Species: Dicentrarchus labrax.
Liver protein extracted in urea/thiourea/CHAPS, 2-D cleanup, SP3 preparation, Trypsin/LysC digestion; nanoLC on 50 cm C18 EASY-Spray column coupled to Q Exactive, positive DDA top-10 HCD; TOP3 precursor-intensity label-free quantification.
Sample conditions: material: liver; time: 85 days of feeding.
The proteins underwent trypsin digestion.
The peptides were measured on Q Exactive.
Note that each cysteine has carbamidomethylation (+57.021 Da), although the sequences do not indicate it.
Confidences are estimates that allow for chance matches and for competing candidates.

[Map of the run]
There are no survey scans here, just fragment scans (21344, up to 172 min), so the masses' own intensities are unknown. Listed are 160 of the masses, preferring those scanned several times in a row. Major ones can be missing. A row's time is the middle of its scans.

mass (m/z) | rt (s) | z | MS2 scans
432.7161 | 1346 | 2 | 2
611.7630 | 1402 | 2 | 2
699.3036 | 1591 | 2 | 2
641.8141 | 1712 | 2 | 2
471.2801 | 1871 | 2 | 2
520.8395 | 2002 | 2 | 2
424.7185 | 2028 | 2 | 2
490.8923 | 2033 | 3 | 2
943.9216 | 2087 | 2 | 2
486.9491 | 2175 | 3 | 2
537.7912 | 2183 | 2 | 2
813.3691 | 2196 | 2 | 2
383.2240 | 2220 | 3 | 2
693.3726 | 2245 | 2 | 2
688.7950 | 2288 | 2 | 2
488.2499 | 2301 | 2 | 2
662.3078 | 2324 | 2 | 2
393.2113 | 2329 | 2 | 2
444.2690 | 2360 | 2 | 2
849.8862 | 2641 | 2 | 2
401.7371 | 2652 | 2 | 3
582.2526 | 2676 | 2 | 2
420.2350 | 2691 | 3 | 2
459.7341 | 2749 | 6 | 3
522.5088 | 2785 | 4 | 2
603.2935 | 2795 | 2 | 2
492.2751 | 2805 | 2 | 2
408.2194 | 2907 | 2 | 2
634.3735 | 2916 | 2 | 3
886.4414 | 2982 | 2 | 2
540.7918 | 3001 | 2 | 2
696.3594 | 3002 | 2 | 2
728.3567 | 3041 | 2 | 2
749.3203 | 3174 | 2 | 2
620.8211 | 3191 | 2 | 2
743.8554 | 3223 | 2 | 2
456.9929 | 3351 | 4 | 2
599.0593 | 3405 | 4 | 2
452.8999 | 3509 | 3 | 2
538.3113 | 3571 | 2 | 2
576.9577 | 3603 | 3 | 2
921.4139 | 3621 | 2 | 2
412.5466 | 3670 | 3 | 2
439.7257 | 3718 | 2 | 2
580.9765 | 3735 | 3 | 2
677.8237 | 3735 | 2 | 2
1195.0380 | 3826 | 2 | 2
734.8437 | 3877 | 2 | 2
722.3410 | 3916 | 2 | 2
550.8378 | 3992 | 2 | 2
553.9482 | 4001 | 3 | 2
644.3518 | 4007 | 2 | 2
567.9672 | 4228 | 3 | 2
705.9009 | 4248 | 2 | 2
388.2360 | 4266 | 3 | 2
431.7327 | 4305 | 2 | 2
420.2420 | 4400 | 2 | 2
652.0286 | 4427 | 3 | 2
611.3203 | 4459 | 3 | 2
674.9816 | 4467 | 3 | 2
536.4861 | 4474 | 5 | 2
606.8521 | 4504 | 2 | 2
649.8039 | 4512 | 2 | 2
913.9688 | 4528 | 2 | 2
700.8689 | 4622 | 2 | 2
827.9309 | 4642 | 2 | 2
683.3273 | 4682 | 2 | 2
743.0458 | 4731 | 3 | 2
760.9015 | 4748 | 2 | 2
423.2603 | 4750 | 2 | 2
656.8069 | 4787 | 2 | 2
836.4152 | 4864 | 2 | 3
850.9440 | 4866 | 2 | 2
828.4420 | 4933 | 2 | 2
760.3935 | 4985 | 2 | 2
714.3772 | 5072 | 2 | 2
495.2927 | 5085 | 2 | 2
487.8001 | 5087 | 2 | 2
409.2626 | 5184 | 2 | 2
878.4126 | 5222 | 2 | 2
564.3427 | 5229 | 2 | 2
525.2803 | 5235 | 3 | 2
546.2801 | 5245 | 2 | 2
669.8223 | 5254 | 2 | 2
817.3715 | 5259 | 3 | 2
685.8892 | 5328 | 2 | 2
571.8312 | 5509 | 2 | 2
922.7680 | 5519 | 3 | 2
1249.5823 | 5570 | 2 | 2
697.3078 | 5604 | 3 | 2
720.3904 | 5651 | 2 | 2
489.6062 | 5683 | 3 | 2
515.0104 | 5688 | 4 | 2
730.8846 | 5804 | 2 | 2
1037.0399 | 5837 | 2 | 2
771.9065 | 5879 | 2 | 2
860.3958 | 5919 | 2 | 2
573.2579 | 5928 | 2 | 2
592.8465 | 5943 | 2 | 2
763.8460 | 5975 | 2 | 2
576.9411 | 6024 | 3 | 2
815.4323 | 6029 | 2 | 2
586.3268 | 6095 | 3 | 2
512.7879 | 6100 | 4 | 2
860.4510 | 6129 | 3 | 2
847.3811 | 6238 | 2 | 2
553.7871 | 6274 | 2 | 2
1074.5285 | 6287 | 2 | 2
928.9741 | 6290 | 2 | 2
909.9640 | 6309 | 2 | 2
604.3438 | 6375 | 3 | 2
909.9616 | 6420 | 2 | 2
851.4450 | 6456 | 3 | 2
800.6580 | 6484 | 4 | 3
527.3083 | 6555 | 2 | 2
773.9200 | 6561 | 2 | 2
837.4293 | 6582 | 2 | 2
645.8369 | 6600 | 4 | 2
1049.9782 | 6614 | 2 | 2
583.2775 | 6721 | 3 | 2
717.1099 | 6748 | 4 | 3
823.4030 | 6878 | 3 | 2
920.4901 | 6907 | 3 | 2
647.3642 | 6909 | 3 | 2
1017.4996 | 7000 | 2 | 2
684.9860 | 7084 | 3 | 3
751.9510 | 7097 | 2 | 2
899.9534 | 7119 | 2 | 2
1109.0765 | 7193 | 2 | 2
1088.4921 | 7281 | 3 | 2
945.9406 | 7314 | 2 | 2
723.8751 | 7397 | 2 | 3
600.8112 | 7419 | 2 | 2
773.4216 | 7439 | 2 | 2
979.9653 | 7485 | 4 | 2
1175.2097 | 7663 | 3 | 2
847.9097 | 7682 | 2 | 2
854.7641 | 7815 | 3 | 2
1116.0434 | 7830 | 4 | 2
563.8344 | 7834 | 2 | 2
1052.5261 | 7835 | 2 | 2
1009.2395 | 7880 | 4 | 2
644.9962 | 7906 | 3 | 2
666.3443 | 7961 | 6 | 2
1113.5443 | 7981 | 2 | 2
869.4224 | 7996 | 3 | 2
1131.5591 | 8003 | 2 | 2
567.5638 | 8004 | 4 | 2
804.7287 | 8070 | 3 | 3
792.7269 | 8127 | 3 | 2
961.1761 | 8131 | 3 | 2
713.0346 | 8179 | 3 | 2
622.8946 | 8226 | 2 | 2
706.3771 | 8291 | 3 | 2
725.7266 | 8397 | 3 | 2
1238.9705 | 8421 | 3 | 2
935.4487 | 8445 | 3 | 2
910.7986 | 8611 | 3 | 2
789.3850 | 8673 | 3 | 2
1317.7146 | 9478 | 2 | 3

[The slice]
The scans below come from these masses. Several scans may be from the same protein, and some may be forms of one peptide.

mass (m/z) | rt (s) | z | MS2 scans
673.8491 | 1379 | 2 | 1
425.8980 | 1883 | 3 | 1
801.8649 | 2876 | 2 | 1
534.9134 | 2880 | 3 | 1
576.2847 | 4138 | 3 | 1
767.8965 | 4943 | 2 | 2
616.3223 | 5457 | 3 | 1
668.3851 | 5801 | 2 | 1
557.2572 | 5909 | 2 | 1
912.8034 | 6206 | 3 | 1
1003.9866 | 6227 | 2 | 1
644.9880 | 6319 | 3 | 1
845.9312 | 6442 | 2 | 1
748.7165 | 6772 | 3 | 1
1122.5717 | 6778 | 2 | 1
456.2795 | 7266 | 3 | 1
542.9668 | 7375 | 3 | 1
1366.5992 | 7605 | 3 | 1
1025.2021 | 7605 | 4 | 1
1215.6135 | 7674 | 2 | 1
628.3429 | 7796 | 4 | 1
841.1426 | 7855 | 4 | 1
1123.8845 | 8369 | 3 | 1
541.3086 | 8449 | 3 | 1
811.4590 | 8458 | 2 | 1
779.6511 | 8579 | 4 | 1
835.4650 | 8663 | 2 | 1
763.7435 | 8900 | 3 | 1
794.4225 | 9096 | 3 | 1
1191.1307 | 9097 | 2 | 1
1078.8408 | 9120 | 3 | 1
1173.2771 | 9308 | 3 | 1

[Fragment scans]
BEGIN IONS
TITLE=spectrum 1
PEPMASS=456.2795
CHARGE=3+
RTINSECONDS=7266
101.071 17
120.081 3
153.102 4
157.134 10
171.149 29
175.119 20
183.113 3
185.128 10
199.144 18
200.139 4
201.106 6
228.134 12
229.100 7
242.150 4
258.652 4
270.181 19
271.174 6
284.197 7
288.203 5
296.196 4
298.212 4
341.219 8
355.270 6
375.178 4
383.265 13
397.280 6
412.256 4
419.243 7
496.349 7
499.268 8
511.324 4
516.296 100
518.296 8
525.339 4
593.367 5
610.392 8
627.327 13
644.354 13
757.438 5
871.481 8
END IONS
Assignments: {"y4": 516.296, "a2": 171.149, "y1": 175.119, "b3": 270.181, "b2": 199.144, "imm(Q)": 101.071, "y5-NH3": 627.327, "b4": 383.265, "y5": 644.354, "internal LN": 228.134, "internal AL-CO": 157.134, "internal AL": 185.128, "y4-NH3": 499.268, "b6": 610.392, "y7": 871.481, "internal LLN": 341.219, "y3": 419.243, "internal VAL": 284.197, "internal PM": 229.100, "b5": 496.349, "internal PM-CO": 201.106, "y2-NH3": 271.174, "internal VALL": 397.280, "a4": 355.270, "y2": 288.203, "y6": 757.438, "b6-NH3": 593.367, "y4²⁺": 258.652, "internal ALL": 298.212, "internal LN-CO": 200.139, "internal ALLN": 412.256, "internal IQ": 242.150}
Candidate sequences:
- VVALLNIQPMLR, probability 99%

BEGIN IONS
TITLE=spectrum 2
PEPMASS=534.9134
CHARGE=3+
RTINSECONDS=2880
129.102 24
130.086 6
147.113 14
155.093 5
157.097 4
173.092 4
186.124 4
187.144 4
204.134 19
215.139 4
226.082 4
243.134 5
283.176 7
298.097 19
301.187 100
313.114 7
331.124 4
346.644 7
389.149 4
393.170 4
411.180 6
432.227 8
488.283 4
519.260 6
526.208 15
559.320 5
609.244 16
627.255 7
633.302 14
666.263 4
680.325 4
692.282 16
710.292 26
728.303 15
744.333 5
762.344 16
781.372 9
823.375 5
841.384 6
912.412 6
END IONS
Assignments: {"y3": 301.187, "b6-H2O": 710.292, "y1-H2O": 129.102, "y2": 204.134, "b2": 298.097, "y7": 762.344, "b5-H2O": 609.244, "b4": 526.208, "b6": 728.303, "y6": 633.302, "y1": 147.113, "y4": 432.227, "internal ENS-H2O": 313.114, "y3-H2O": 283.176, "b5": 627.255, "y5": 519.260, "b3": 411.180, "y1-NH3": 130.086, "b7": 841.384, "y7-H2O": 744.333, "internal LE": 243.134, "b7-H2O": 823.375, "b3-H2O": 393.170, "internal TL": 215.139, "y2-H2O": 186.124, "internal TL-CO": 187.144, "internal CLD": 389.149, "internal ENS": 331.124}
Candidate sequences:
- HCLDTTLENSMPGK, probability 99%

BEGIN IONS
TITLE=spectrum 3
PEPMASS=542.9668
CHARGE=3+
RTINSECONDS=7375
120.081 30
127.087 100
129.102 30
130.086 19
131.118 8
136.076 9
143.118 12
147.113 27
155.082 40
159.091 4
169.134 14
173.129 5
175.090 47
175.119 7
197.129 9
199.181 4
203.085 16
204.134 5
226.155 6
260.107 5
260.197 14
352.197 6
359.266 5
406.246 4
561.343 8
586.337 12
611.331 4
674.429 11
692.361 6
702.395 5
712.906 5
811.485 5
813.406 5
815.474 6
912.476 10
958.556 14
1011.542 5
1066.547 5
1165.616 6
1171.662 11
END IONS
Assignments: {"internal GP-CO": 127.087, "a2": 175.090, "internal GP": 155.082, "imm(F)": 120.081, "y1-H2O": 129.102, "y1": 147.113, "y1-NH3": 130.086, "b2": 203.085, "y8": 958.556, "internal PV-CO": 169.134, "y2": 260.197, "y11²⁺": 586.337, "y6": 674.429, "y11": 1171.662, "internal PV": 197.129, "y5": 561.343, "y7": 811.485, "b11": 1066.547, "b3": 260.107, "y14²⁺": 712.906, "y3": 359.266, "y7²⁺": 406.246}
Candidate sequences:
- AMGPVGGVFHLAMVLK, probability 99%

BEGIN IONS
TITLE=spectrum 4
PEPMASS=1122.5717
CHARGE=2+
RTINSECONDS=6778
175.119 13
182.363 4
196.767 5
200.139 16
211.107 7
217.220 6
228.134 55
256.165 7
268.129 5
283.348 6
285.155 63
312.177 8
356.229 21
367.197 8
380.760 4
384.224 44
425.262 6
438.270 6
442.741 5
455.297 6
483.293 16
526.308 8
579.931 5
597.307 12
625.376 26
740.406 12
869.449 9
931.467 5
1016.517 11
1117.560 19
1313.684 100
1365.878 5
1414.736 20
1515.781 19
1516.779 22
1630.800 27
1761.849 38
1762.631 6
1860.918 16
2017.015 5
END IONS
Assignments: {"y11": 1313.684, "b3": 285.155, "b2": 228.134, "b4": 384.224, "y15": 1761.849, "y14": 1630.800, "y5": 625.376, "y13 M+1": 1516.779, "a4": 356.229, "y12": 1414.736, "y13": 1515.781, "y9": 1117.560, "b5": 483.293, "y16": 1860.918, "a2": 200.139, "y1": 175.119, "b6-NH3": 597.307, "y6": 740.406, "y8": 1016.517, "y7": 869.449, "y2": 312.177, "b4-NH3": 367.197, "y4": 526.308, "internal GVV": 256.165, "b2-NH3": 211.107, "a5": 455.297, "y3": 425.262, "y18": 2017.015, "b3-NH3": 268.129}
Candidate sequences:
- NLGVVMDTTPVTFEDVTIHR, probability 99%

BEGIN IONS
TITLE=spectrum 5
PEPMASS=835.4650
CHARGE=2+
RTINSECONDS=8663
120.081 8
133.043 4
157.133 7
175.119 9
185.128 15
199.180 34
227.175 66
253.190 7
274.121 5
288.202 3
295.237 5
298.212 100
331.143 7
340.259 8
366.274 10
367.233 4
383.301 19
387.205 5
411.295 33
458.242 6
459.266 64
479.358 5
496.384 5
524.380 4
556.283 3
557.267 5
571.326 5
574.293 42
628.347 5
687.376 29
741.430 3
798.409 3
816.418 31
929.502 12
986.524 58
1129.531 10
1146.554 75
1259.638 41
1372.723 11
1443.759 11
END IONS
Assignments: {"b3": 298.212, "y10": 1146.554, "b2": 227.175, "y4": 459.266, "y9": 986.524, "y5": 574.293, "y11": 1259.638, "a2": 199.180, "b4": 411.295, "y7": 816.418, "y6": 687.376, "a4": 383.301, "internal LA": 185.128, "y8": 929.502, "y13": 1443.759, "y12": 1372.723, "y10-NH3": 1129.531, "y1": 175.119, "internal LCG": 331.143, "internal LA-CO": 157.133, "internal ALLC": 458.242, "a5": 496.384, "internal LC": 274.121, "y5-NH3": 557.267, "internal LLC": 387.205, "b5": 524.380, "imm(C(cam))": 133.043, "b7": 741.430, "y2": 288.202, "y7-H2O": 798.409}
Candidate sequences:
- LLALLCGLELN(+0.98)GNLR, probability 99%

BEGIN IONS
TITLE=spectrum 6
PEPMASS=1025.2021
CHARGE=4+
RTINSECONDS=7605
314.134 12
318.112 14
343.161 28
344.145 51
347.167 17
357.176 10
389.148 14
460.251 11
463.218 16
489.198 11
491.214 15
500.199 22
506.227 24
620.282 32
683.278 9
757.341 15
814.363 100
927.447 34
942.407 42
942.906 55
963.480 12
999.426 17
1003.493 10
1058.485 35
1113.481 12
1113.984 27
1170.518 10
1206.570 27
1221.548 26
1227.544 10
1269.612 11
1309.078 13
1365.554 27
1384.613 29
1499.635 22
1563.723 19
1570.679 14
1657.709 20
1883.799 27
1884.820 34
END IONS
Assignments: {"y7": 814.363, "y16²⁺ M+1": 942.906, "b3": 344.145, "y16²⁺": 942.407, "y9": 1058.485, "y8": 927.447, "y5": 620.282, "y11": 1384.613, "internal NID": 343.161, "y16": 1883.799, "y19²⁺ M+1": 1113.984, "b15-H2O": 1365.554, "y10": 1221.548, "internal YNID": 506.227, "y12": 1499.635, "internal PESAD": 500.199, "y14": 1657.709, "y3": 347.167, "y17²⁺": 999.426, "a4": 463.218, "y6": 757.341, "b4": 491.214, "y13": 1570.679, "internal CID": 389.148, "y19²⁺": 1113.481, "internal PES": 314.134, "y4": 460.251}
Candidate sequences:
- VEDFSSGSGGSNSATVYNIDINPESADYYMIGHCIDGR, probability 90%

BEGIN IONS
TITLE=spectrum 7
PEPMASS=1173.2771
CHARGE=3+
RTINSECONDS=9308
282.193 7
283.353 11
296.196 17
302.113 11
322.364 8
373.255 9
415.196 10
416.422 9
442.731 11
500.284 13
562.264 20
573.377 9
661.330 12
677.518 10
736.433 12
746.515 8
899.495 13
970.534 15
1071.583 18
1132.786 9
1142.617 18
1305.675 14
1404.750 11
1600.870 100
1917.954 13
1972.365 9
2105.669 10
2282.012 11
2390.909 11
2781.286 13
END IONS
Assignments: {"y14": 1600.870, "b4": 562.264, "y9": 1071.583, "y10": 1142.617, "internal VPV": 296.196, "y8": 970.534, "y11": 1305.675, "y7": 899.495, "b5": 661.330, "y6": 736.433, "y12": 1404.750, "internal WD": 302.113, "internal LWD": 415.196, "y3": 373.255}
Candidate sequences:
- FLWDVPSSWTLEQAASVPVVYATAYYSLVVR, probability 90%

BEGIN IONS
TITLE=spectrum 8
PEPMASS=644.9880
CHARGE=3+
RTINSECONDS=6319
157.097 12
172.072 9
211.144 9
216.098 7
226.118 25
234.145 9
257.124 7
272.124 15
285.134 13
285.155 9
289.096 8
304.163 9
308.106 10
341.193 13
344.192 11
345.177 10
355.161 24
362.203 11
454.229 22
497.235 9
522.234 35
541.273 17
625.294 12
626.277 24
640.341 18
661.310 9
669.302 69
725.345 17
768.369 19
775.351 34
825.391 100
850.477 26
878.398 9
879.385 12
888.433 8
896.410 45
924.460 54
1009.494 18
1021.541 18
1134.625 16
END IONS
Assignments: {"y7": 825.391, "y5": 669.302, "y8": 924.460, "b9": 896.410, "y4": 522.234, "internal PQ": 226.118, "internal PQE": 355.161, "b6": 626.277, "internal PQEV": 454.229, "y6": 768.369, "b10": 1009.494, "b7": 725.345, "b3": 272.124, "b9-NH3": 879.385, "internal PQEVNG": 625.294, "b2": 157.097, "y3": 362.203, "y3-H2O": 344.192, "y3-NH3": 345.177, "internal FC": 308.106, "b5": 497.235, "internal NGI": 285.155, "y2": 234.145, "internal NG": 172.072, "internal GVF": 304.163, "b9-H2O": 878.398, "internal CQ": 289.096, "internal QS": 216.098}
Candidate sequences:
- VGDPQEVNGIVGVFCQSK, probability 99%
Probable co-eluting peptide: HFATFGNLSTNAAILGNPLVAEHGK (4+), giving b2 285.134, y3 341.193, y5 541.273, y6 640.341, b6 661.310, b7 775.351, y8 850.477, b8 888.433, y10 1021.541, y11 1134.625

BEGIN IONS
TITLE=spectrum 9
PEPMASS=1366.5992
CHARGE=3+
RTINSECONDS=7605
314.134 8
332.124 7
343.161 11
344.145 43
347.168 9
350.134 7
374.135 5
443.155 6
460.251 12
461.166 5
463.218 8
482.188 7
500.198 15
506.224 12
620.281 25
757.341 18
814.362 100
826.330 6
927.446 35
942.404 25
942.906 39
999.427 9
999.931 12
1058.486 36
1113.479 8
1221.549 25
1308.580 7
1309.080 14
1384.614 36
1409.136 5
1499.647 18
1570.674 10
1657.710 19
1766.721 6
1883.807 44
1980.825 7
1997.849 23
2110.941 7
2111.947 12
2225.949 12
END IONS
Same neutral mass as scan 6, in a different charge state and at about the same time. Shared peaks include that scan's y11, y12, y13, y14, y16, y16²⁺, y17²⁺ and y19²⁺.
Assignments: {"y7": 814.362, "y16": 1883.807, "b3": 344.145, "y16²⁺ M+1": 942.906, "y9": 1058.486, "y11": 1384.614, "y8": 927.446, "y5": 620.281, "y16²⁺": 942.404, "y10": 1221.549, "y17": 1997.849, "y14": 1657.710, "y12": 1499.647, "y6": 757.341, "internal PESAD": 500.198, "y22²⁺ M+1": 1309.080, "y19": 2225.949, "y17²⁺ M+1": 999.931, "y4": 460.251, "y18 M+1": 2111.947, "internal YNID": 506.224, "internal NID": 343.161, "y13": 1570.674, "y3": 347.168, "y17²⁺": 999.427, "internal PES": 314.134, "y19²⁺": 1113.479, "y18": 2110.941, "internal DFS": 350.134, "internal DFS-H2O": 332.124, "y22²⁺": 1308.580, "y17-NH3": 1980.825}
Candidate sequences:
- VEDFSSGSGGSNSATVYNIDINPESADYYMIGHCIDGR, probability 90%

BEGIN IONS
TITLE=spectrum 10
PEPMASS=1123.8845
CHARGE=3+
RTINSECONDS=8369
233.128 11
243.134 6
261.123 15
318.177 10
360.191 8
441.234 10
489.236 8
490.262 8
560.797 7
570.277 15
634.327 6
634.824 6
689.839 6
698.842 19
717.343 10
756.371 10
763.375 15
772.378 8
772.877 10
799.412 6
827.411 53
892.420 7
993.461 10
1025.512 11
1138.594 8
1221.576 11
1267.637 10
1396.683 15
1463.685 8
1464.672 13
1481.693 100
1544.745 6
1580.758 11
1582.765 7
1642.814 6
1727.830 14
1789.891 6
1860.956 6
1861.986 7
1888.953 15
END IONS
Assignments: {"y13": 1481.693, "b7": 827.411, "b12²⁺": 698.842, "internal PY": 261.123, "b12": 1396.683, "b16": 1888.953, "internal PTLEE": 570.277, "y7": 763.375, "y15": 1727.830, "y13-NH3": 1464.672, "internal PY-CO": 233.128, "y11": 1221.576, "y14": 1580.758, "b9": 1025.512, "b6": 756.371, "b11": 1267.637, "internal PTLEEF": 717.343, "y9": 993.461, "y3": 318.177, "internal PTLE": 441.234, "b13²⁺ M+1": 772.877, "y5": 490.262, "internal VPY": 360.191, "y13-H2O": 1463.685, "b13²⁺": 772.378, "internal PYVE": 489.236, "b10": 1138.594, "y8": 892.420, "b10-H2O²⁺": 560.797, "a16": 1860.956, "a7": 799.412, "b11²⁺ M+1": 634.824, "internal LE": 243.134, "b12-H2O²⁺": 689.839, "b15": 1789.891, "b11²⁺": 634.327, "b14": 1642.814}
Candidate sequences:
- RQQQQSAPTLEEFVFVPYVETECLTANGK, probability 99%

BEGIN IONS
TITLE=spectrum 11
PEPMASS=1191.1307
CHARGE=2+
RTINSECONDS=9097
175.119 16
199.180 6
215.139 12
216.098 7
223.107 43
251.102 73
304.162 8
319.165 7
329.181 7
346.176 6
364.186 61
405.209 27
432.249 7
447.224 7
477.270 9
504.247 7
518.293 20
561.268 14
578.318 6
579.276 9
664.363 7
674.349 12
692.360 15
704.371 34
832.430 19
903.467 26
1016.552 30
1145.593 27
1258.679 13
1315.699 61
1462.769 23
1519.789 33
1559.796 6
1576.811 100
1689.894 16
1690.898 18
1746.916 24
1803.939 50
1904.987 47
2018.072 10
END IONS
Assignments: {"y14": 1576.811, "b2": 251.102, "b3": 364.186, "y11": 1315.699, "y17": 1803.939, "y18": 1904.987, "a2": 223.107, "y5": 704.371, "y13": 1519.789, "y8": 1016.552, "y9": 1145.593, "y3": 405.209, "y7": 903.467, "y16": 1746.916, "y12": 1462.769, "y4": 518.293, "y6": 832.430, "y15 M+1": 1690.898, "y1": 175.119, "y15": 1689.894, "b7": 692.360, "y10": 1258.679, "b7-H2O": 674.349, "internal IT": 215.139, "y19": 2018.072, "b4": 477.270, "y2": 304.162, "internal ITGG": 329.181, "internal FGLE": 447.224, "a7": 664.363, "internal TGG": 216.098, "b5": 578.318, "b3-H2O": 346.176, "y14-NH3": 1559.796}
Candidate sequences:
- SYIITGGLGGFGLELAQWLTER, probability 99%

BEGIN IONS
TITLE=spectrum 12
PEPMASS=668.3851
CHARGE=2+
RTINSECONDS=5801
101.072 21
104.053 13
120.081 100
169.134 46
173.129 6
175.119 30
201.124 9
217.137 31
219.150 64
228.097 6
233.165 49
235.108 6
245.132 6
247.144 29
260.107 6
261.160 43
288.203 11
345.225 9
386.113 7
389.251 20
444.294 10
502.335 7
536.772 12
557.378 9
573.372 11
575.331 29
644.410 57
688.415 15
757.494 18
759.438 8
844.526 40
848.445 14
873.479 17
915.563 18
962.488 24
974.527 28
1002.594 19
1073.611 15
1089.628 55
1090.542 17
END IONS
Assignments: {"imm(F)": 120.081, "a2": 219.150, "y6": 644.410, "y11": 1089.628, "y8": 844.526, "y1": 175.119, "b2": 247.144, "y10": 1002.594, "y9": 915.563, "y7": 757.494, "y4": 444.294, "internal SL": 201.124, "y5": 557.378, "y3": 345.225, "internal FS": 235.108, "internal SL-CO": 173.129}
Candidate sequences:
- VFSSASLSLVAVR, probability 99%
Probable co-eluting peptide: LMQNCLWTLR (2+), giving b2 245.132, y2 288.203, y3 389.251, y4 575.331, y5 688.415, y6 848.445, y7 962.488, y8 1090.542

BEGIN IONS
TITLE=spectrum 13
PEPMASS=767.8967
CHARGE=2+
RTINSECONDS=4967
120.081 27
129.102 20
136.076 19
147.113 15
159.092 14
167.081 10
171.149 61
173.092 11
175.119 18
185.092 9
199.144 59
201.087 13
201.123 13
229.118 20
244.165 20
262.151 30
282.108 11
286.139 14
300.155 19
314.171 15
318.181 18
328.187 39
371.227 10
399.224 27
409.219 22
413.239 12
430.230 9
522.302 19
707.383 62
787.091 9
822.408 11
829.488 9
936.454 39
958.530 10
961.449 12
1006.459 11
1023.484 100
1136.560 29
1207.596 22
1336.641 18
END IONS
Assignments: {"y9": 1023.484, "y6": 707.383, "a2": 171.149, "b2": 199.144, "y8": 936.454, "b3": 328.187, "y2": 262.151, "y10": 1136.560, "imm(F)": 120.081, "b4": 399.224, "y11": 1207.596, "y3": 409.219, "internal VE": 229.118, "internal VEA": 300.155, "y4": 522.302, "y1": 175.119, "y12": 1336.641, "internal EAL": 314.171, "internal EA": 201.087, "internal LS": 201.123, "internal VEAL": 413.239, "internal EA-CO": 173.092, "y9-NH3": 1006.459, "y7": 822.408, "a4": 371.227}
Candidate sequences:
- VVEALSNDGQLFSR, probability 99%

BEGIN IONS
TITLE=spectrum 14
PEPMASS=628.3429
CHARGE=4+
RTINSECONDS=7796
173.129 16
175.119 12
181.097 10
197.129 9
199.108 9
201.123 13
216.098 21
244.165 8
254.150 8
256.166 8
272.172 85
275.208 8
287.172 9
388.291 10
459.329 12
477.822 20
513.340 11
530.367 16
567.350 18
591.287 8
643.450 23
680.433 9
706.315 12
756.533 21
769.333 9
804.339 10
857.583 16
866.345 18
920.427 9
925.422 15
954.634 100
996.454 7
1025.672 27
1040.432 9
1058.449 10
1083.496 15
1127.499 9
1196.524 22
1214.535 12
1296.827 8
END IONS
Assignments: {"y9": 954.634, "y10": 1025.672, "y6": 643.450, "b11-H2O": 1196.524, "b3": 216.098, "y7": 756.533, "y9²⁺": 477.822, "internal PTLLAA": 567.350, "y8": 857.583, "y5": 530.367, "internal SI-CO": 173.129, "b10": 1083.496, "internal SI": 201.123, "b11": 1214.535, "y4": 459.329, "y10²⁺": 513.340, "y3": 388.291, "internal PT-H2O": 181.097, "b9": 920.427, "internal PT": 199.108, "y2": 275.208, "internal LAA": 256.166, "y13": 1296.827}
Candidate sequences:
- SAGVAFHSYYMASIAPTLLAALKK, probability 99%

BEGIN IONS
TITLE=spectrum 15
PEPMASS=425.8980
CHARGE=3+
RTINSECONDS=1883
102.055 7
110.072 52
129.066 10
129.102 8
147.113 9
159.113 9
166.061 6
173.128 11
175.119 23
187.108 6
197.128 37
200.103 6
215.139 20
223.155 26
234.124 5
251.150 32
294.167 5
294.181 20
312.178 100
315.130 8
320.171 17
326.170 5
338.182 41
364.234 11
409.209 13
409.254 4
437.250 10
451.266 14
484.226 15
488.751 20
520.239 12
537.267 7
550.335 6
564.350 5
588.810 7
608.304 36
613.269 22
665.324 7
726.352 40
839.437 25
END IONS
Assignments: {"y2": 312.178, "imm(H)": 110.072, "internal SIH": 338.182, "y6": 726.352, "internal IH": 251.150, "internal IH-CO": 223.155, "y7": 839.437, "y1": 175.119, "y5": 613.269, "y8²⁺": 488.751, "internal SIH-H2O": 320.171, "y4": 484.226, "internal SIHI": 451.266, "internal IHI": 364.234, "b4": 437.250, "a2": 159.113, "imm(E)": 102.055, "y10²⁺": 588.810, "b2": 187.108, "b5": 550.335, "y8³⁺": 326.170, "y2-H2O": 294.167, "a4": 409.254}
Candidate sequences:
- VSIHIIEGDHR, probability 99%

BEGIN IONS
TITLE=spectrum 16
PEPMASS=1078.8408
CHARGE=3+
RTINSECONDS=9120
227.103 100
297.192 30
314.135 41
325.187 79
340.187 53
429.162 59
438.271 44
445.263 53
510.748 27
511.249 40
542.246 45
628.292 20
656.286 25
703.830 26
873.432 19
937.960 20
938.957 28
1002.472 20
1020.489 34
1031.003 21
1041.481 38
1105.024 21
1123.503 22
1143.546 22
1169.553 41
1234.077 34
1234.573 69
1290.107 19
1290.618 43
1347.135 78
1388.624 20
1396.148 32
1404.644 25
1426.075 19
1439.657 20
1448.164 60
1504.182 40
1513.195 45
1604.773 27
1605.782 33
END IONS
Assignments: {"internal PE": 227.103, "y22²⁺": 1347.135, "y10": 1234.573, "y24²⁺": 1448.164, "internal PESN(+0.98)": 429.162, "y3": 445.263, "b3": 340.187, "b5": 542.246, "y21²⁺ M+1": 1290.618, "internal PES": 314.135, "y25-NH3²⁺": 1504.182, "y8": 1020.489, "y23-NH3²⁺": 1396.148, "y8²⁺": 510.748, "b6": 656.286, "y23²⁺": 1404.644, "y17²⁺": 1031.003, "y24-NH3²⁺": 1439.657, "y16²⁺": 937.960, "y12-NH3": 1388.624, "a6": 628.292, "y8-H2O": 1002.472, "y21²⁺": 1290.107, "y15²⁺": 873.432}
Candidate sequences:
- LPESN(+0.98)NLEEFWENLLNGVDMVTEDNRR, probability 80%

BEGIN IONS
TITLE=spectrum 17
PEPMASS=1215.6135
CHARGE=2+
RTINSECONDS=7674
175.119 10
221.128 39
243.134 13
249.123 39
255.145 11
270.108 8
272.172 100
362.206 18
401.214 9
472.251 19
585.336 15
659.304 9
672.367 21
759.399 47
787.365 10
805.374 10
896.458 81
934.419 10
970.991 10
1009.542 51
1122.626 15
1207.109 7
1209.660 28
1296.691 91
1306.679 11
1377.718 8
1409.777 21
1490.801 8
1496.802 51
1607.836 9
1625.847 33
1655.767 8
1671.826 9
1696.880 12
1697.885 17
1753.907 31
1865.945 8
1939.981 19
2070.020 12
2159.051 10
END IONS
Assignments: {"y2": 272.172, "y12": 1296.691, "y8": 896.458, "y9": 1009.542, "y14": 1496.802, "y7": 759.399, "a2": 221.128, "b2": 249.123, "y15": 1625.847, "y17": 1753.907, "y11": 1209.660, "y13": 1409.777, "y6": 672.367, "y4": 472.251, "y19": 1939.981, "b3": 362.206, "y16 M+1": 1697.885, "y5": 585.336, "y10": 1122.626, "internal LE": 243.134, "y16": 1696.880, "y2-NH3": 255.145, "b21": 2159.051, "b8": 805.374, "b9": 934.419, "y1": 175.119, "b19-H2O²⁺": 970.991, "b8-H2O": 787.365, "y3": 401.214, "b6-H2O": 659.304, "b16": 1671.826, "y15-H2O": 1607.836}
Candidate sequences:
- TFLEGEGAESISSIIHSSLAEPR, probability 99%

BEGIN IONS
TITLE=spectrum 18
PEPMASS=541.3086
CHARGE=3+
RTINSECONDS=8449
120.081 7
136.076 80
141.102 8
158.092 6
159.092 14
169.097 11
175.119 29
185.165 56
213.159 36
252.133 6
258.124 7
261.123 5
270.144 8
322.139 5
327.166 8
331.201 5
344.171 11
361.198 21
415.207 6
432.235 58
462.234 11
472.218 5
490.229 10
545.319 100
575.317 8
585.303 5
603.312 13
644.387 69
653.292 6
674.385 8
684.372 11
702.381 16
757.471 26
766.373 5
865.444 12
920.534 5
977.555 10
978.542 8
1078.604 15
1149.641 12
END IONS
Assignments: {"y4": 545.319, "imm(Y)": 136.076, "y5": 644.387, "y3": 432.235, "a2": 185.165, "b2": 213.159, "y1": 175.119, "y6": 757.471, "y2": 361.198, "b7": 702.381, "y9": 1078.604, "imm(W)": 159.092, "internal PATGYL": 603.312, "b8": 865.444, "y10": 1149.641, "y2-NH3": 344.171, "internal PA": 169.097, "b7-H2O": 684.372, "internal PATGY": 490.229, "y8": 977.555, "internal PA-CO": 141.102, "internal PAT": 270.144, "a7": 674.385, "internal PATG": 327.166, "internal AW": 258.124, "internal PAT-H2O": 252.133, "y1-NH3": 158.092, "y3-NH3": 415.207, "y7": 920.534, "internal YP": 261.123, "internal TGY": 322.139}
Candidate sequences:
- VLYPATGYLVLAWR, probability 99%

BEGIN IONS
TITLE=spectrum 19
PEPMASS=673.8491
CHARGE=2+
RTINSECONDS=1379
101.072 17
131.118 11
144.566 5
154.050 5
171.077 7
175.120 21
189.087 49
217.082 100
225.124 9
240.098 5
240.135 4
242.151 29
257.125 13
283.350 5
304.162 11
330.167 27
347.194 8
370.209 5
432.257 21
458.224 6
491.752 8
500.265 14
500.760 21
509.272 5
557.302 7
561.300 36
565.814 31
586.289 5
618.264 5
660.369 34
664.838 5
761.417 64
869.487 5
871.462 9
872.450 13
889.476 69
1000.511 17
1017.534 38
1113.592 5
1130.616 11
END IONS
Assignments: {"b2": 217.082, "y7": 889.476, "y6": 761.417, "a2": 189.087, "y8": 1017.534, "y4": 561.300, "y5": 660.369, "y9²⁺": 565.814, "internal LQ": 242.151, "b3": 330.167, "y8-NH3²⁺": 500.760, "y1": 175.120, "y3": 432.257, "imm(Q)": 101.072, "y8-NH3": 1000.511, "y8-H2O²⁺": 500.265, "internal QQ": 257.125, "y7-NH3": 872.450, "y9": 1130.616, "y2": 304.162, "y7-H2O": 871.462, "y9-NH3²⁺": 557.302, "b4": 458.224, "b5": 586.289, "internal LQQ": 370.209, "y8²⁺": 509.272, "y9-NH3": 1113.592}
Candidate sequences:
- SELQQTVEKER, probability 99%

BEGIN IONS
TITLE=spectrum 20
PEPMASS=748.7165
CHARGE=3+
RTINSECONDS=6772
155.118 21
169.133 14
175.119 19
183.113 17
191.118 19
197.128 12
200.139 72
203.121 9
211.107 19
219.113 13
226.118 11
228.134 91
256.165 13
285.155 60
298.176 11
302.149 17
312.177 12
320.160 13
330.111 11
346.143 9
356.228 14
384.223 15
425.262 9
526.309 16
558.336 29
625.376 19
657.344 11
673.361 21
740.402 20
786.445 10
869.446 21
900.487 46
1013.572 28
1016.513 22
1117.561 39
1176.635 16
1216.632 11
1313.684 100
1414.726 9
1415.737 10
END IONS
The same neutral mass as scan 4, in a different charge state and at about the same time. The peaks in common include scan 4's y4, y5, y6, y7, y8, y9, y11 and y12.
Assignments: {"y11": 1313.684, "b2": 228.134, "a2": 200.139, "b3": 285.155, "y9": 1117.561, "y8": 1016.513, "y7": 869.446, "y6": 740.402, "y5": 625.376, "y1": 175.119, "b2-NH3": 211.107, "y4": 526.309, "b4": 384.223, "a4": 356.228, "internal PV-CO": 169.133, "internal GVV": 256.165, "internal PV": 197.128, "y2": 312.177, "y11²⁺": 657.344, "y10": 1216.632, "internal TPV": 298.176, "y12 M+1": 1415.737, "internal VMD": 346.143, "y12": 1414.726, "y3": 425.262}
Candidate sequences:
- NLGVVMDTTPVTFEDVTIHR, probability 99%

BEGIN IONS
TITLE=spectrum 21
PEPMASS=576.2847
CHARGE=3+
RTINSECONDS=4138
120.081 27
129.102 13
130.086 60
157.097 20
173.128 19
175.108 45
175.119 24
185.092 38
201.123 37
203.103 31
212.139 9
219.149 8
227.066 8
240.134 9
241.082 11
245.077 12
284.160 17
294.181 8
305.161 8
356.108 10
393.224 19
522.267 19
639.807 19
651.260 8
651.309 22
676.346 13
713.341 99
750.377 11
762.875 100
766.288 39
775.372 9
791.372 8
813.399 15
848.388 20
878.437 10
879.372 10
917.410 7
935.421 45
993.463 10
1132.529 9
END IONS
Assignments: {"y12²⁺": 762.875, "y11²⁺": 713.341, "a2": 175.108, "b2-H2O": 185.092, "internal TV": 201.123, "b2": 203.103, "imm(F)": 120.081, "y1": 175.119, "y5": 651.309, "y3": 393.224, "y10²⁺": 639.807, "y4": 522.267, "internal TV-CO": 173.128, "b3-H2O": 284.160, "y13²⁺": 813.399, "y6": 750.377, "y8": 993.463, "y7": 878.437, "y9-NH3": 1132.529, "y2-NH3": 305.161}
Candidate sequences:
- TTVFERDQVEEAFR, probability 99%

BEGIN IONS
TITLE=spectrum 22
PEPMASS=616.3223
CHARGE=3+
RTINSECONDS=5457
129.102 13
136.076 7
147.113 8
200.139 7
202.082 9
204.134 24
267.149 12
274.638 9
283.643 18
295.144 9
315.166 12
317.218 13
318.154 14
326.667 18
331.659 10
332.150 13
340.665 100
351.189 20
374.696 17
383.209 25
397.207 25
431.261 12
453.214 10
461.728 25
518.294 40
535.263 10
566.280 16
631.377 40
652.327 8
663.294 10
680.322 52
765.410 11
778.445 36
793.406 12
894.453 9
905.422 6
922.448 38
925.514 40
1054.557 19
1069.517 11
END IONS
Assignments: {"b6²⁺": 340.665, "b6": 680.322, "y8": 925.514, "y6": 631.377, "y5": 518.294, "b8": 922.448, "y7": 778.445, "b7²⁺": 397.207, "b8²⁺": 461.728, "y2": 204.134, "b3": 351.189, "y9": 1054.557, "b5²⁺": 283.643, "b5": 566.280, "y1-H2O": 129.102, "b6-NH3²⁺": 332.150, "y3": 317.218, "b7": 793.406, "y4": 431.261, "internal LSN": 315.166, "internal FF-CO": 267.149, "a7": 765.410, "b9": 1069.517, "b6-H2O²⁺": 331.659, "b8-NH3²⁺": 453.214, "b6-NH3": 663.294, "b9²⁺": 535.263, "internal SN": 202.082, "a8": 894.453, "b5-H2O²⁺": 274.638, "internal FF": 295.144, "a6": 652.327, "y1": 147.113, "b8-NH3": 905.422}
Candidate sequences:
- RGHTNNLEFFLSNIGK, probability 99%

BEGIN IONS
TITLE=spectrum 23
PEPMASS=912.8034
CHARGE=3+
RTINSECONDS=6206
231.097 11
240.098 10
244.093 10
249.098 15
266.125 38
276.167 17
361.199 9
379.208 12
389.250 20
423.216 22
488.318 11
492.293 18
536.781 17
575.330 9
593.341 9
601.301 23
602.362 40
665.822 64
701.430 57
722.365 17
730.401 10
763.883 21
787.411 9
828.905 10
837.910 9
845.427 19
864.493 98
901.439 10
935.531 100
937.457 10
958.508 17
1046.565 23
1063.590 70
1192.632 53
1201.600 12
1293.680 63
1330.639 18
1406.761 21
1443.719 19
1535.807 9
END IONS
Assignments: {"y8": 935.531, "y7": 864.493, "y9": 1063.590, "b11²⁺": 665.822, "y11": 1293.680, "y6": 701.430, "y10": 1192.632, "y5": 602.362, "b2": 266.125, "b10²⁺": 601.301, "y9-NH3": 1046.565, "b7²⁺": 423.216, "y12": 1406.761, "b13-H2O²⁺": 763.883, "y3": 389.250, "b7": 845.427, "b12": 1443.719, "b4": 492.293, "b11": 1330.639, "b12²⁺": 722.365, "y2": 276.167, "b9²⁺": 536.781, "b8": 958.508, "b2-NH3": 249.098, "b3": 379.208, "b10": 1201.600, "internal TE": 231.097, "y4": 488.318, "b6": 730.401, "internal NE": 244.093, "b15²⁺": 901.439, "b5-H2O": 575.330, "b3-H2O": 361.199, "b5": 593.341, "y13": 1535.807}
Candidate sequences:
- HQLITHDLNEELTEQAYVNVLTR, probability 99%

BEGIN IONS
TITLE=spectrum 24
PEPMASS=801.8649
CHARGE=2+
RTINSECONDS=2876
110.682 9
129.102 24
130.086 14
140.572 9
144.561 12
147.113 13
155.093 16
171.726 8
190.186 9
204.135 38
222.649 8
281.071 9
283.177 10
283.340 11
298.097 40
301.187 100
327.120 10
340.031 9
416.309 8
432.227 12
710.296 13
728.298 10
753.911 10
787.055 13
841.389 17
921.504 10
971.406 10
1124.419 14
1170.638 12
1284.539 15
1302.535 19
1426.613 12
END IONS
Same neutral mass as scan 2, in a different charge state and at about the same time. The peaks in common include that scan's b2, b6, b7, y1, y2, y3 and y4.
Assignments: {"y3": 301.187, "b2": 298.097, "y2": 204.135, "y1-H2O": 129.102, "b11": 1302.535, "b7": 841.389, "b11-H2O": 1284.539, "y1-NH3": 130.086, "y1": 147.113, "b6-H2O": 710.296, "y4": 432.227, "b6": 728.298, "y3-H2O": 283.177}
Candidate sequences:
- HCLDTTLENSMPGK, probability 99%

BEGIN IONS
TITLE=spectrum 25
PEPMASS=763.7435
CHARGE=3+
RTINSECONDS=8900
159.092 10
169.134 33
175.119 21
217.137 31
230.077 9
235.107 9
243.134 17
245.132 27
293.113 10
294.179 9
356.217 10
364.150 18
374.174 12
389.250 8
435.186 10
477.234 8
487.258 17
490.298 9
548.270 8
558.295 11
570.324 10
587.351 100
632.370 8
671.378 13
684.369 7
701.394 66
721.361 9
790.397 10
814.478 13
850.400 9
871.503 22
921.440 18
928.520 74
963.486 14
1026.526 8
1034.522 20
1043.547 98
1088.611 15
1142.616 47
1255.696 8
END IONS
Assignments: {"y5": 587.351, "y10": 1043.547, "y9": 928.520, "y6": 701.394, "y11": 1142.616, "a2": 217.137, "b2": 245.132, "y8": 871.503, "y1": 175.119, "b9": 1034.522, "internal AYE": 364.150, "internal LE": 243.134, "b4": 487.258, "b8": 963.486, "y7": 814.478, "b6": 671.378, "internal MLE": 374.174, "internal YE": 293.113, "internal AYEA": 435.186, "y5-NH3": 570.324, "internal LEI": 356.217, "internal DGG": 230.077, "y5²⁺": 294.179, "internal AY": 235.107, "y4": 490.298, "y12": 1255.696, "internal EIAY": 477.234, "y3": 389.250, "y10-NH3": 1026.526, "y6-NH3": 684.369}
Candidate sequences:
- LMLEIAYEAIVDGGLNPTTLR, probability 98%

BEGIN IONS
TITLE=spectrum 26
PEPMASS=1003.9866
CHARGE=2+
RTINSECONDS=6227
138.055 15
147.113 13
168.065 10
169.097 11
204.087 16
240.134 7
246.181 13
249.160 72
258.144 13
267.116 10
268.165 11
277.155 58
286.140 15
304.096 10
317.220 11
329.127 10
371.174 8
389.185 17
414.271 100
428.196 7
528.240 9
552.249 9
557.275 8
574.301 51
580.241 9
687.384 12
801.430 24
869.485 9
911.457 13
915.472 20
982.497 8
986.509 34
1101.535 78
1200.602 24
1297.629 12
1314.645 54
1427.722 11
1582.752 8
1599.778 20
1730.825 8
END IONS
Assignments: {"y4": 414.271, "y10": 1101.535, "a2": 249.160, "b2": 277.155, "y12": 1314.645, "y5": 574.301, "y9": 986.509, "y7": 801.430, "y11": 1200.602, "y8": 915.472, "y15": 1599.778, "internal N(+0.98)GI": 286.140, "y2": 246.181, "y1": 147.113, "y12-NH3": 1297.629, "y6": 687.384, "y3": 317.220, "y13": 1427.722, "internal PAV": 268.165, "internal PA": 169.097, "internal CPA": 329.127, "internal MN(+0.98)G": 304.096, "a5": 552.249, "b5": 580.241, "y5-NH3": 557.275, "y16": 1730.825, "internal ICP": 371.174, "y15-NH3": 1582.752, "internal CPAV": 428.196}
Candidate sequences:
- IYMN(+0.98)GINVDANNICPAVK, probability 95%

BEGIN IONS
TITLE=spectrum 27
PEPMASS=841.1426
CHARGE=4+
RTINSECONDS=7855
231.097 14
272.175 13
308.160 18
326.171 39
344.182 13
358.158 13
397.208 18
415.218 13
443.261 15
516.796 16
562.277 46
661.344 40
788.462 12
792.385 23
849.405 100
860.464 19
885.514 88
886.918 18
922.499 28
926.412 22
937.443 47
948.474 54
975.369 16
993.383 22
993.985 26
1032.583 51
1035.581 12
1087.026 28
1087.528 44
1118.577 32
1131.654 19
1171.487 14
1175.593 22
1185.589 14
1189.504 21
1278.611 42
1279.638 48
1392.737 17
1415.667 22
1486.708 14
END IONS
Assignments: {"y7": 849.405, "y8": 948.474, "y17²⁺": 937.443, "y4": 562.277, "y19²⁺ M+1": 1087.528, "y11": 1278.611, "y5": 661.344, "b3-H2O": 326.171, "y10": 1118.577, "y19²⁺": 1087.026, "y18²⁺": 993.985, "y6": 792.385, "y12": 1415.667, "b9": 993.383, "b11": 1189.504, "b4-H2O": 397.208, "y16²⁺": 886.918, "b9-H2O": 975.369, "y13": 1486.708, "b11-H2O": 1171.487, "b2": 231.097, "b4": 415.218, "b3": 344.182}
Candidate sequences:
- ETIAESSDCPVWLTASQAHCGIVGMVNCLR, probability 99%

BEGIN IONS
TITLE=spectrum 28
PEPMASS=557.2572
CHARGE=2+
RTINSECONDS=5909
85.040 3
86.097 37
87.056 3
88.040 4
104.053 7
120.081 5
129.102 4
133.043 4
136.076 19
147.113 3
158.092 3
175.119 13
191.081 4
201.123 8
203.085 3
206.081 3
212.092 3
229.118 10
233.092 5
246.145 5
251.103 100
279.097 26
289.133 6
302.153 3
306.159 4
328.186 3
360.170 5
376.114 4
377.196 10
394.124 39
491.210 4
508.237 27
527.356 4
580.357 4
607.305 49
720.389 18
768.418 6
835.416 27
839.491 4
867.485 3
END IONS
Assignments: {"a2": 251.103, "y5": 607.305, "b3": 394.124, "imm(L/I)": 86.097, "y4": 508.237, "y7": 835.416, "b2": 279.097, "imm(Y)": 136.076, "y6": 720.389, "y1": 175.119, "internal DI": 229.118, "y3": 377.196, "internal DI-CO": 201.123, "imm(M)": 104.053, "y2-NH3": 289.133, "y3-NH3": 360.170, "a1": 88.040, "y2": 306.159, "y4-NH3": 491.210, "b3-H2O": 376.114, "internal MA": 203.085, "internal DIV": 328.186, "internal VMA": 302.153, "y1-NH3": 158.092}
Candidate sequences:
- DYDIVMAMR, probability 99%

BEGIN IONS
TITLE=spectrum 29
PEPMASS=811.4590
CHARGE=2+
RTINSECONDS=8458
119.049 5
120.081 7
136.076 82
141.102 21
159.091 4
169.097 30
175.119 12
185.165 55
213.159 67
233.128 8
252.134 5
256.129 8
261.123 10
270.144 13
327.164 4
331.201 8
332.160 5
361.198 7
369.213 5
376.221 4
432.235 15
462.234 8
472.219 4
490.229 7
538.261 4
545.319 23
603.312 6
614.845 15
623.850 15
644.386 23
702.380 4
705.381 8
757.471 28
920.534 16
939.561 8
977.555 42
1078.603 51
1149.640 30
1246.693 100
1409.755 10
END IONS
Same neutral mass as scan 18, in a different charge state and at about the same time. The peaks in common include that scan's y3, y4, y5, y6, y7, y8, y9 and y10.
Assignments: {"y11": 1246.693, "imm(Y)": 136.076, "b2": 213.159, "a2": 185.165, "y9": 1078.603, "y8": 977.555, "internal PA": 169.097, "y10": 1149.640, "y6": 757.471, "y4": 545.319, "y5": 644.386, "internal PA-CO": 141.102, "y7": 920.534, "y11²⁺": 623.850, "y3": 432.235, "y11-H2O²⁺": 614.845, "internal PAT": 270.144, "y1": 175.119, "y12": 1409.755, "internal YP": 261.123, "y12²⁺": 705.381, "internal YP-CO": 233.128, "y2": 361.198, "internal PATGY": 490.229, "internal PATGYL": 603.312, "internal YPA": 332.160, "internal PAT-H2O": 252.134, "internal PATG": 327.164, "b7": 702.380, "b3": 376.221, "imm(W)": 159.091}
Candidate sequences:
- VLYPATGYLVLAWR, probability 99%

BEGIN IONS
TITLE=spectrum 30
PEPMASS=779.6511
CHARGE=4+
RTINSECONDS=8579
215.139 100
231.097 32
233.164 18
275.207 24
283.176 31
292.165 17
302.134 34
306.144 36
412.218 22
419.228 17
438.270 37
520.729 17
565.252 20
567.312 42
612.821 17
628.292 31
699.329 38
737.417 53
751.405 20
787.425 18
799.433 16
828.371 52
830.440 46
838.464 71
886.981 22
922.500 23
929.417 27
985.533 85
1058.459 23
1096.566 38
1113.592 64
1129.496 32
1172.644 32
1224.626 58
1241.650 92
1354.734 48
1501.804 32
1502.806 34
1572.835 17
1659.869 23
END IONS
Assignments: {"b2": 215.139, "y10": 1241.650, "y8": 985.533, "y7": 838.464, "y9": 1113.592, "y10-NH3": 1224.626, "y6": 737.417, "y11": 1354.734, "y14²⁺": 830.440, "y4": 567.312, "y9-NH3": 1096.566, "y3": 438.270, "internal SAF": 306.144, "y12 M+1": 1502.806, "internal AET": 302.134, "internal ET": 231.097, "y12": 1501.804, "b12-NH3²⁺": 628.292, "internal PGK": 283.176, "y2": 275.207, "y14": 1659.869, "y16²⁺": 922.500, "y15²⁺": 886.981, "internal PGKE": 412.218, "y12²⁺": 751.405, "internal YK": 292.165, "internal LSAF": 419.228, "y13": 1572.835, "y10-NH3²⁺": 612.821}
Candidate sequences:
- LTPGKESEAETEALSAFIQQFTGIEYKK, probability 99%

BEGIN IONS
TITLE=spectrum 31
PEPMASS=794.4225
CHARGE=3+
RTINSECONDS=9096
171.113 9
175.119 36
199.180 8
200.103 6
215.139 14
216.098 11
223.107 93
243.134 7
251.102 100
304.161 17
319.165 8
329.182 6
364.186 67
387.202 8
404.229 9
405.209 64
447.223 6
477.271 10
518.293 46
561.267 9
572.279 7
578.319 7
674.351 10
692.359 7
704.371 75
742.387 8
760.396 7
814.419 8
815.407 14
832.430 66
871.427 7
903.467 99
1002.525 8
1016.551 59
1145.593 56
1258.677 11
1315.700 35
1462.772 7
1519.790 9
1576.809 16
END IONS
Same neutral mass as scan 11, at another charge and at about the same time. Shared peaks include scan 11's y7, y8, y9, y10, y11, y12, y13 and y14.
Assignments: {"b2": 251.102, "y7": 903.467, "a2": 223.107, "y5": 704.371, "b3": 364.186, "y6": 832.430, "y3": 405.209, "y8": 1016.551, "y9": 1145.593, "y4": 518.293, "y1": 175.119, "y11": 1315.700, "y2": 304.161, "y14": 1576.809, "y6-NH3": 815.407, "internal IT": 215.139, "y10": 1258.677, "internal TGG": 216.098, "b4": 477.271, "b7-H2O": 674.351, "internal GL": 171.113, "y13": 1519.790, "y6-H2O": 814.419, "y3-H2O": 387.202, "y12": 1462.772, "internal LE": 243.134, "b5": 578.319, "b7": 692.359, "y13²⁺": 760.396, "internal AQ": 200.103, "internal FGLE": 447.223, "internal ITGG": 329.182}
Candidate sequences:
- SYIITGGLGGFGLELAQWLTER, probability 99%

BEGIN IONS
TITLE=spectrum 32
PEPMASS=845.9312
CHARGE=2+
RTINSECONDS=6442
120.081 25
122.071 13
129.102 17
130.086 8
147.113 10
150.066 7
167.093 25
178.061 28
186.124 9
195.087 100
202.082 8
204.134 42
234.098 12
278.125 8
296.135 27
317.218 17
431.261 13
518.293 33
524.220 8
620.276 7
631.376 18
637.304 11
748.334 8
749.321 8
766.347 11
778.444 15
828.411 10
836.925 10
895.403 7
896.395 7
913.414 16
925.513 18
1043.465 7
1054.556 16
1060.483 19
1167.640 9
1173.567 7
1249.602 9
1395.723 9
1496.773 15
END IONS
Relative to scan 22, this peptide measures about 156.10 Da lighter. Shared peaks include that scan's y2, y3, y4, y5, y6, y7, y8 and y9. Shifted by that mass: scan 22's b3 to 195.087 (b2 here), b6 to 524.220 (b5 here), b7 to 637.304 (b6 here), b8 to 766.347 (b7 here), b9 to 913.414 (b8 here).
Assignments: {"b2": 195.087, "y2": 204.134, "y5": 518.293, "b3": 296.135, "a2": 167.093, "imm(F)": 120.081, "b9": 1060.483, "y6": 631.376, "y8": 925.513, "y1-H2O": 129.102, "y3": 317.218, "y9": 1054.556, "b8": 913.414, "y13": 1496.773, "y7": 778.444, "y4": 431.261, "b7": 766.347, "b6": 637.304, "y1": 147.113, "p-H2O²⁺": 836.925, "y12": 1395.723, "y10": 1167.640, "y2-H2O": 186.124, "b3-H2O": 278.125, "b7-NH3": 749.321, "y1-NH3": 130.086, "b7-H2O": 748.334, "internal SN": 202.082, "b5": 524.220, "b10": 1173.567, "b8-H2O": 895.403, "b8-NH3": 896.395, "b6-NH3": 620.276, "b9-NH3": 1043.465}
Candidate sequences:
- GHTNNLEFFLSNIGK, probability 99%

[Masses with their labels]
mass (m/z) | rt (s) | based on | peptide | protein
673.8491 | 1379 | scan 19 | SELQQTVEKER | Fatty acid synthase (A0A8C4H7N3)
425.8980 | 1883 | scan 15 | VSIHIIEGDHR | Fatty acid synthase (A0A8C4H7N3)
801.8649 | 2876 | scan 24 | HCLDTTLENSMPGK | Fatty acid synthase (A0A8C4H7N3)
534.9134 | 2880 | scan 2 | HCLDTTLENSMPGK | Fatty acid synthase (A0A8C4H7N3)
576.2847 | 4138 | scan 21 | TTVFERDQVEEAFR | Fatty acid synthase (A0A8C4H7N3)
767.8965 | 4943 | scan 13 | VVEALSNDGQLFSR | Fatty acid synthase (A0A8C4H7N3)
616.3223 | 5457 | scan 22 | RGHTNNLEFFLSNIGK | Fatty acid synthase (A0A8C4H7N3)
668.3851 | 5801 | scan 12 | VFSSASLSLVAVR | Fatty acid synthase (A0A8C4H7N3)
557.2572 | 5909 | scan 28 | DYDIVMAMR | Fatty acid synthase (A0A8C4H7N3)
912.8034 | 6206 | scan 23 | HQLITHDLNEELTEQAYVNVLTR | Fatty acid synthase (A0A8C4H7N3)
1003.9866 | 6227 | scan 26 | IYMN(+0.98)GINVDANNICPAVK | Fatty acid synthase (A0A8C4H7N3)
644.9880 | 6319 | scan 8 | VGDPQEVNGIVGVFCQSK | Fatty acid synthase (A0A8C4H7N3)
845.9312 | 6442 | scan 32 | GHTNNLEFFLSNIGK | Fatty acid synthase (A0A8C4H7N3)
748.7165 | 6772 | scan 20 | NLGVVMDTTPVTFEDVTIHR | Fatty acid synthase (A0A8C4H7N3)
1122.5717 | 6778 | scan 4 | NLGVVMDTTPVTFEDVTIHR | Fatty acid synthase (A0A8C4H7N3)
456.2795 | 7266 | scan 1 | VVALLNIQPMLR | Fatty acid synthase (A0A8C4H7N3)
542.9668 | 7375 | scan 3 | AMGPVGGVFHLAMVLK | Fatty acid synthase (A0A8C4H7N3)
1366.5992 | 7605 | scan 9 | VEDFSSGSGGSNSATVYNIDINPESADYYMIGHCIDGR | Fatty acid synthase (A0A8C4H7N3)
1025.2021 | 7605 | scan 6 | VEDFSSGSGGSNSATVYNIDINPESADYYMIGHCIDGR | Fatty acid synthase (A0A8C4H7N3)
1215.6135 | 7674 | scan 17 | TFLEGEGAESISSIIHSSLAEPR | Fatty acid synthase (A0A8C4H7N3)
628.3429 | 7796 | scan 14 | SAGVAFHSYYMASIAPTLLAALKK | Fatty acid synthase (A0A8C4H7N3)
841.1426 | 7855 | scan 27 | ETIAESSDCPVWLTASQAHCGIVGMVNCLR | Fatty acid synthase (A0A8C4H7N3)
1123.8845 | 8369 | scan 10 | RQQQQSAPTLEEFVFVPYVETECLTANGK | Fatty acid synthase (A0A8C4H7N3)
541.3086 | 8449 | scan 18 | VLYPATGYLVLAWR | Fatty acid synthase (A0A8C4H7N3)
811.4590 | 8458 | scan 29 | VLYPATGYLVLAWR | Fatty acid synthase (A0A8C4H7N3)
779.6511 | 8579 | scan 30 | LTPGKESEAETEALSAFIQQFTGIEYKK | Fatty acid synthase (A0A8C4H7N3)
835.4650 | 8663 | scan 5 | LLALLCGLELN(+0.98)GNLR | Fatty acid synthase (A0A8C4H7N3)
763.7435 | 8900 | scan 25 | LMLEIAYEAIVDGGLNPTTLR | Fatty acid synthase (A0A8C4H7N3)
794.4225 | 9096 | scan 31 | SYIITGGLGGFGLELAQWLTER | Fatty acid synthase (A0A8C4H7N3)
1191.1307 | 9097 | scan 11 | SYIITGGLGGFGLELAQWLTER | Fatty acid synthase (A0A8C4H7N3)
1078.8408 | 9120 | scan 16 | LPESN(+0.98)NLEEFWENLLNGVDMVTEDNRR (uncertain) | Fatty acid synthase (A0A8C4H7N3), if the peptide is right
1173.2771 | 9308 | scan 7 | FLWDVPSSWTLEQAASVPVVYATAYYSLVVR | Fatty acid synthase (A0A8C4H7N3)

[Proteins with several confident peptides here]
- Scans 1, 2, 3, 4, 5, 6, 7, 8, 9, 10, 11, 12, 13, 14, 15, 17, 18, 19, 20, 21, 22, 23, 24, 25, 26, 27, 28, 29, 30, 31 and 32: 26 peptides of Fatty acid synthase (A0A8C4H7N3). These scans cover residues 81-101, 299-316, 654-677, 764-797, 824-875, 880-899, 1086-1114, 1166-1191, 1211-1224, 1227-1252, 1369-1381, 1419-1448, 1503-1525, 1619-1649, 1815-1828, 1873-1894, 1948-1963, 2156-2164, 2339-2366 and 2456-2489 of its 2495 residues. Scan 16 may belong here too.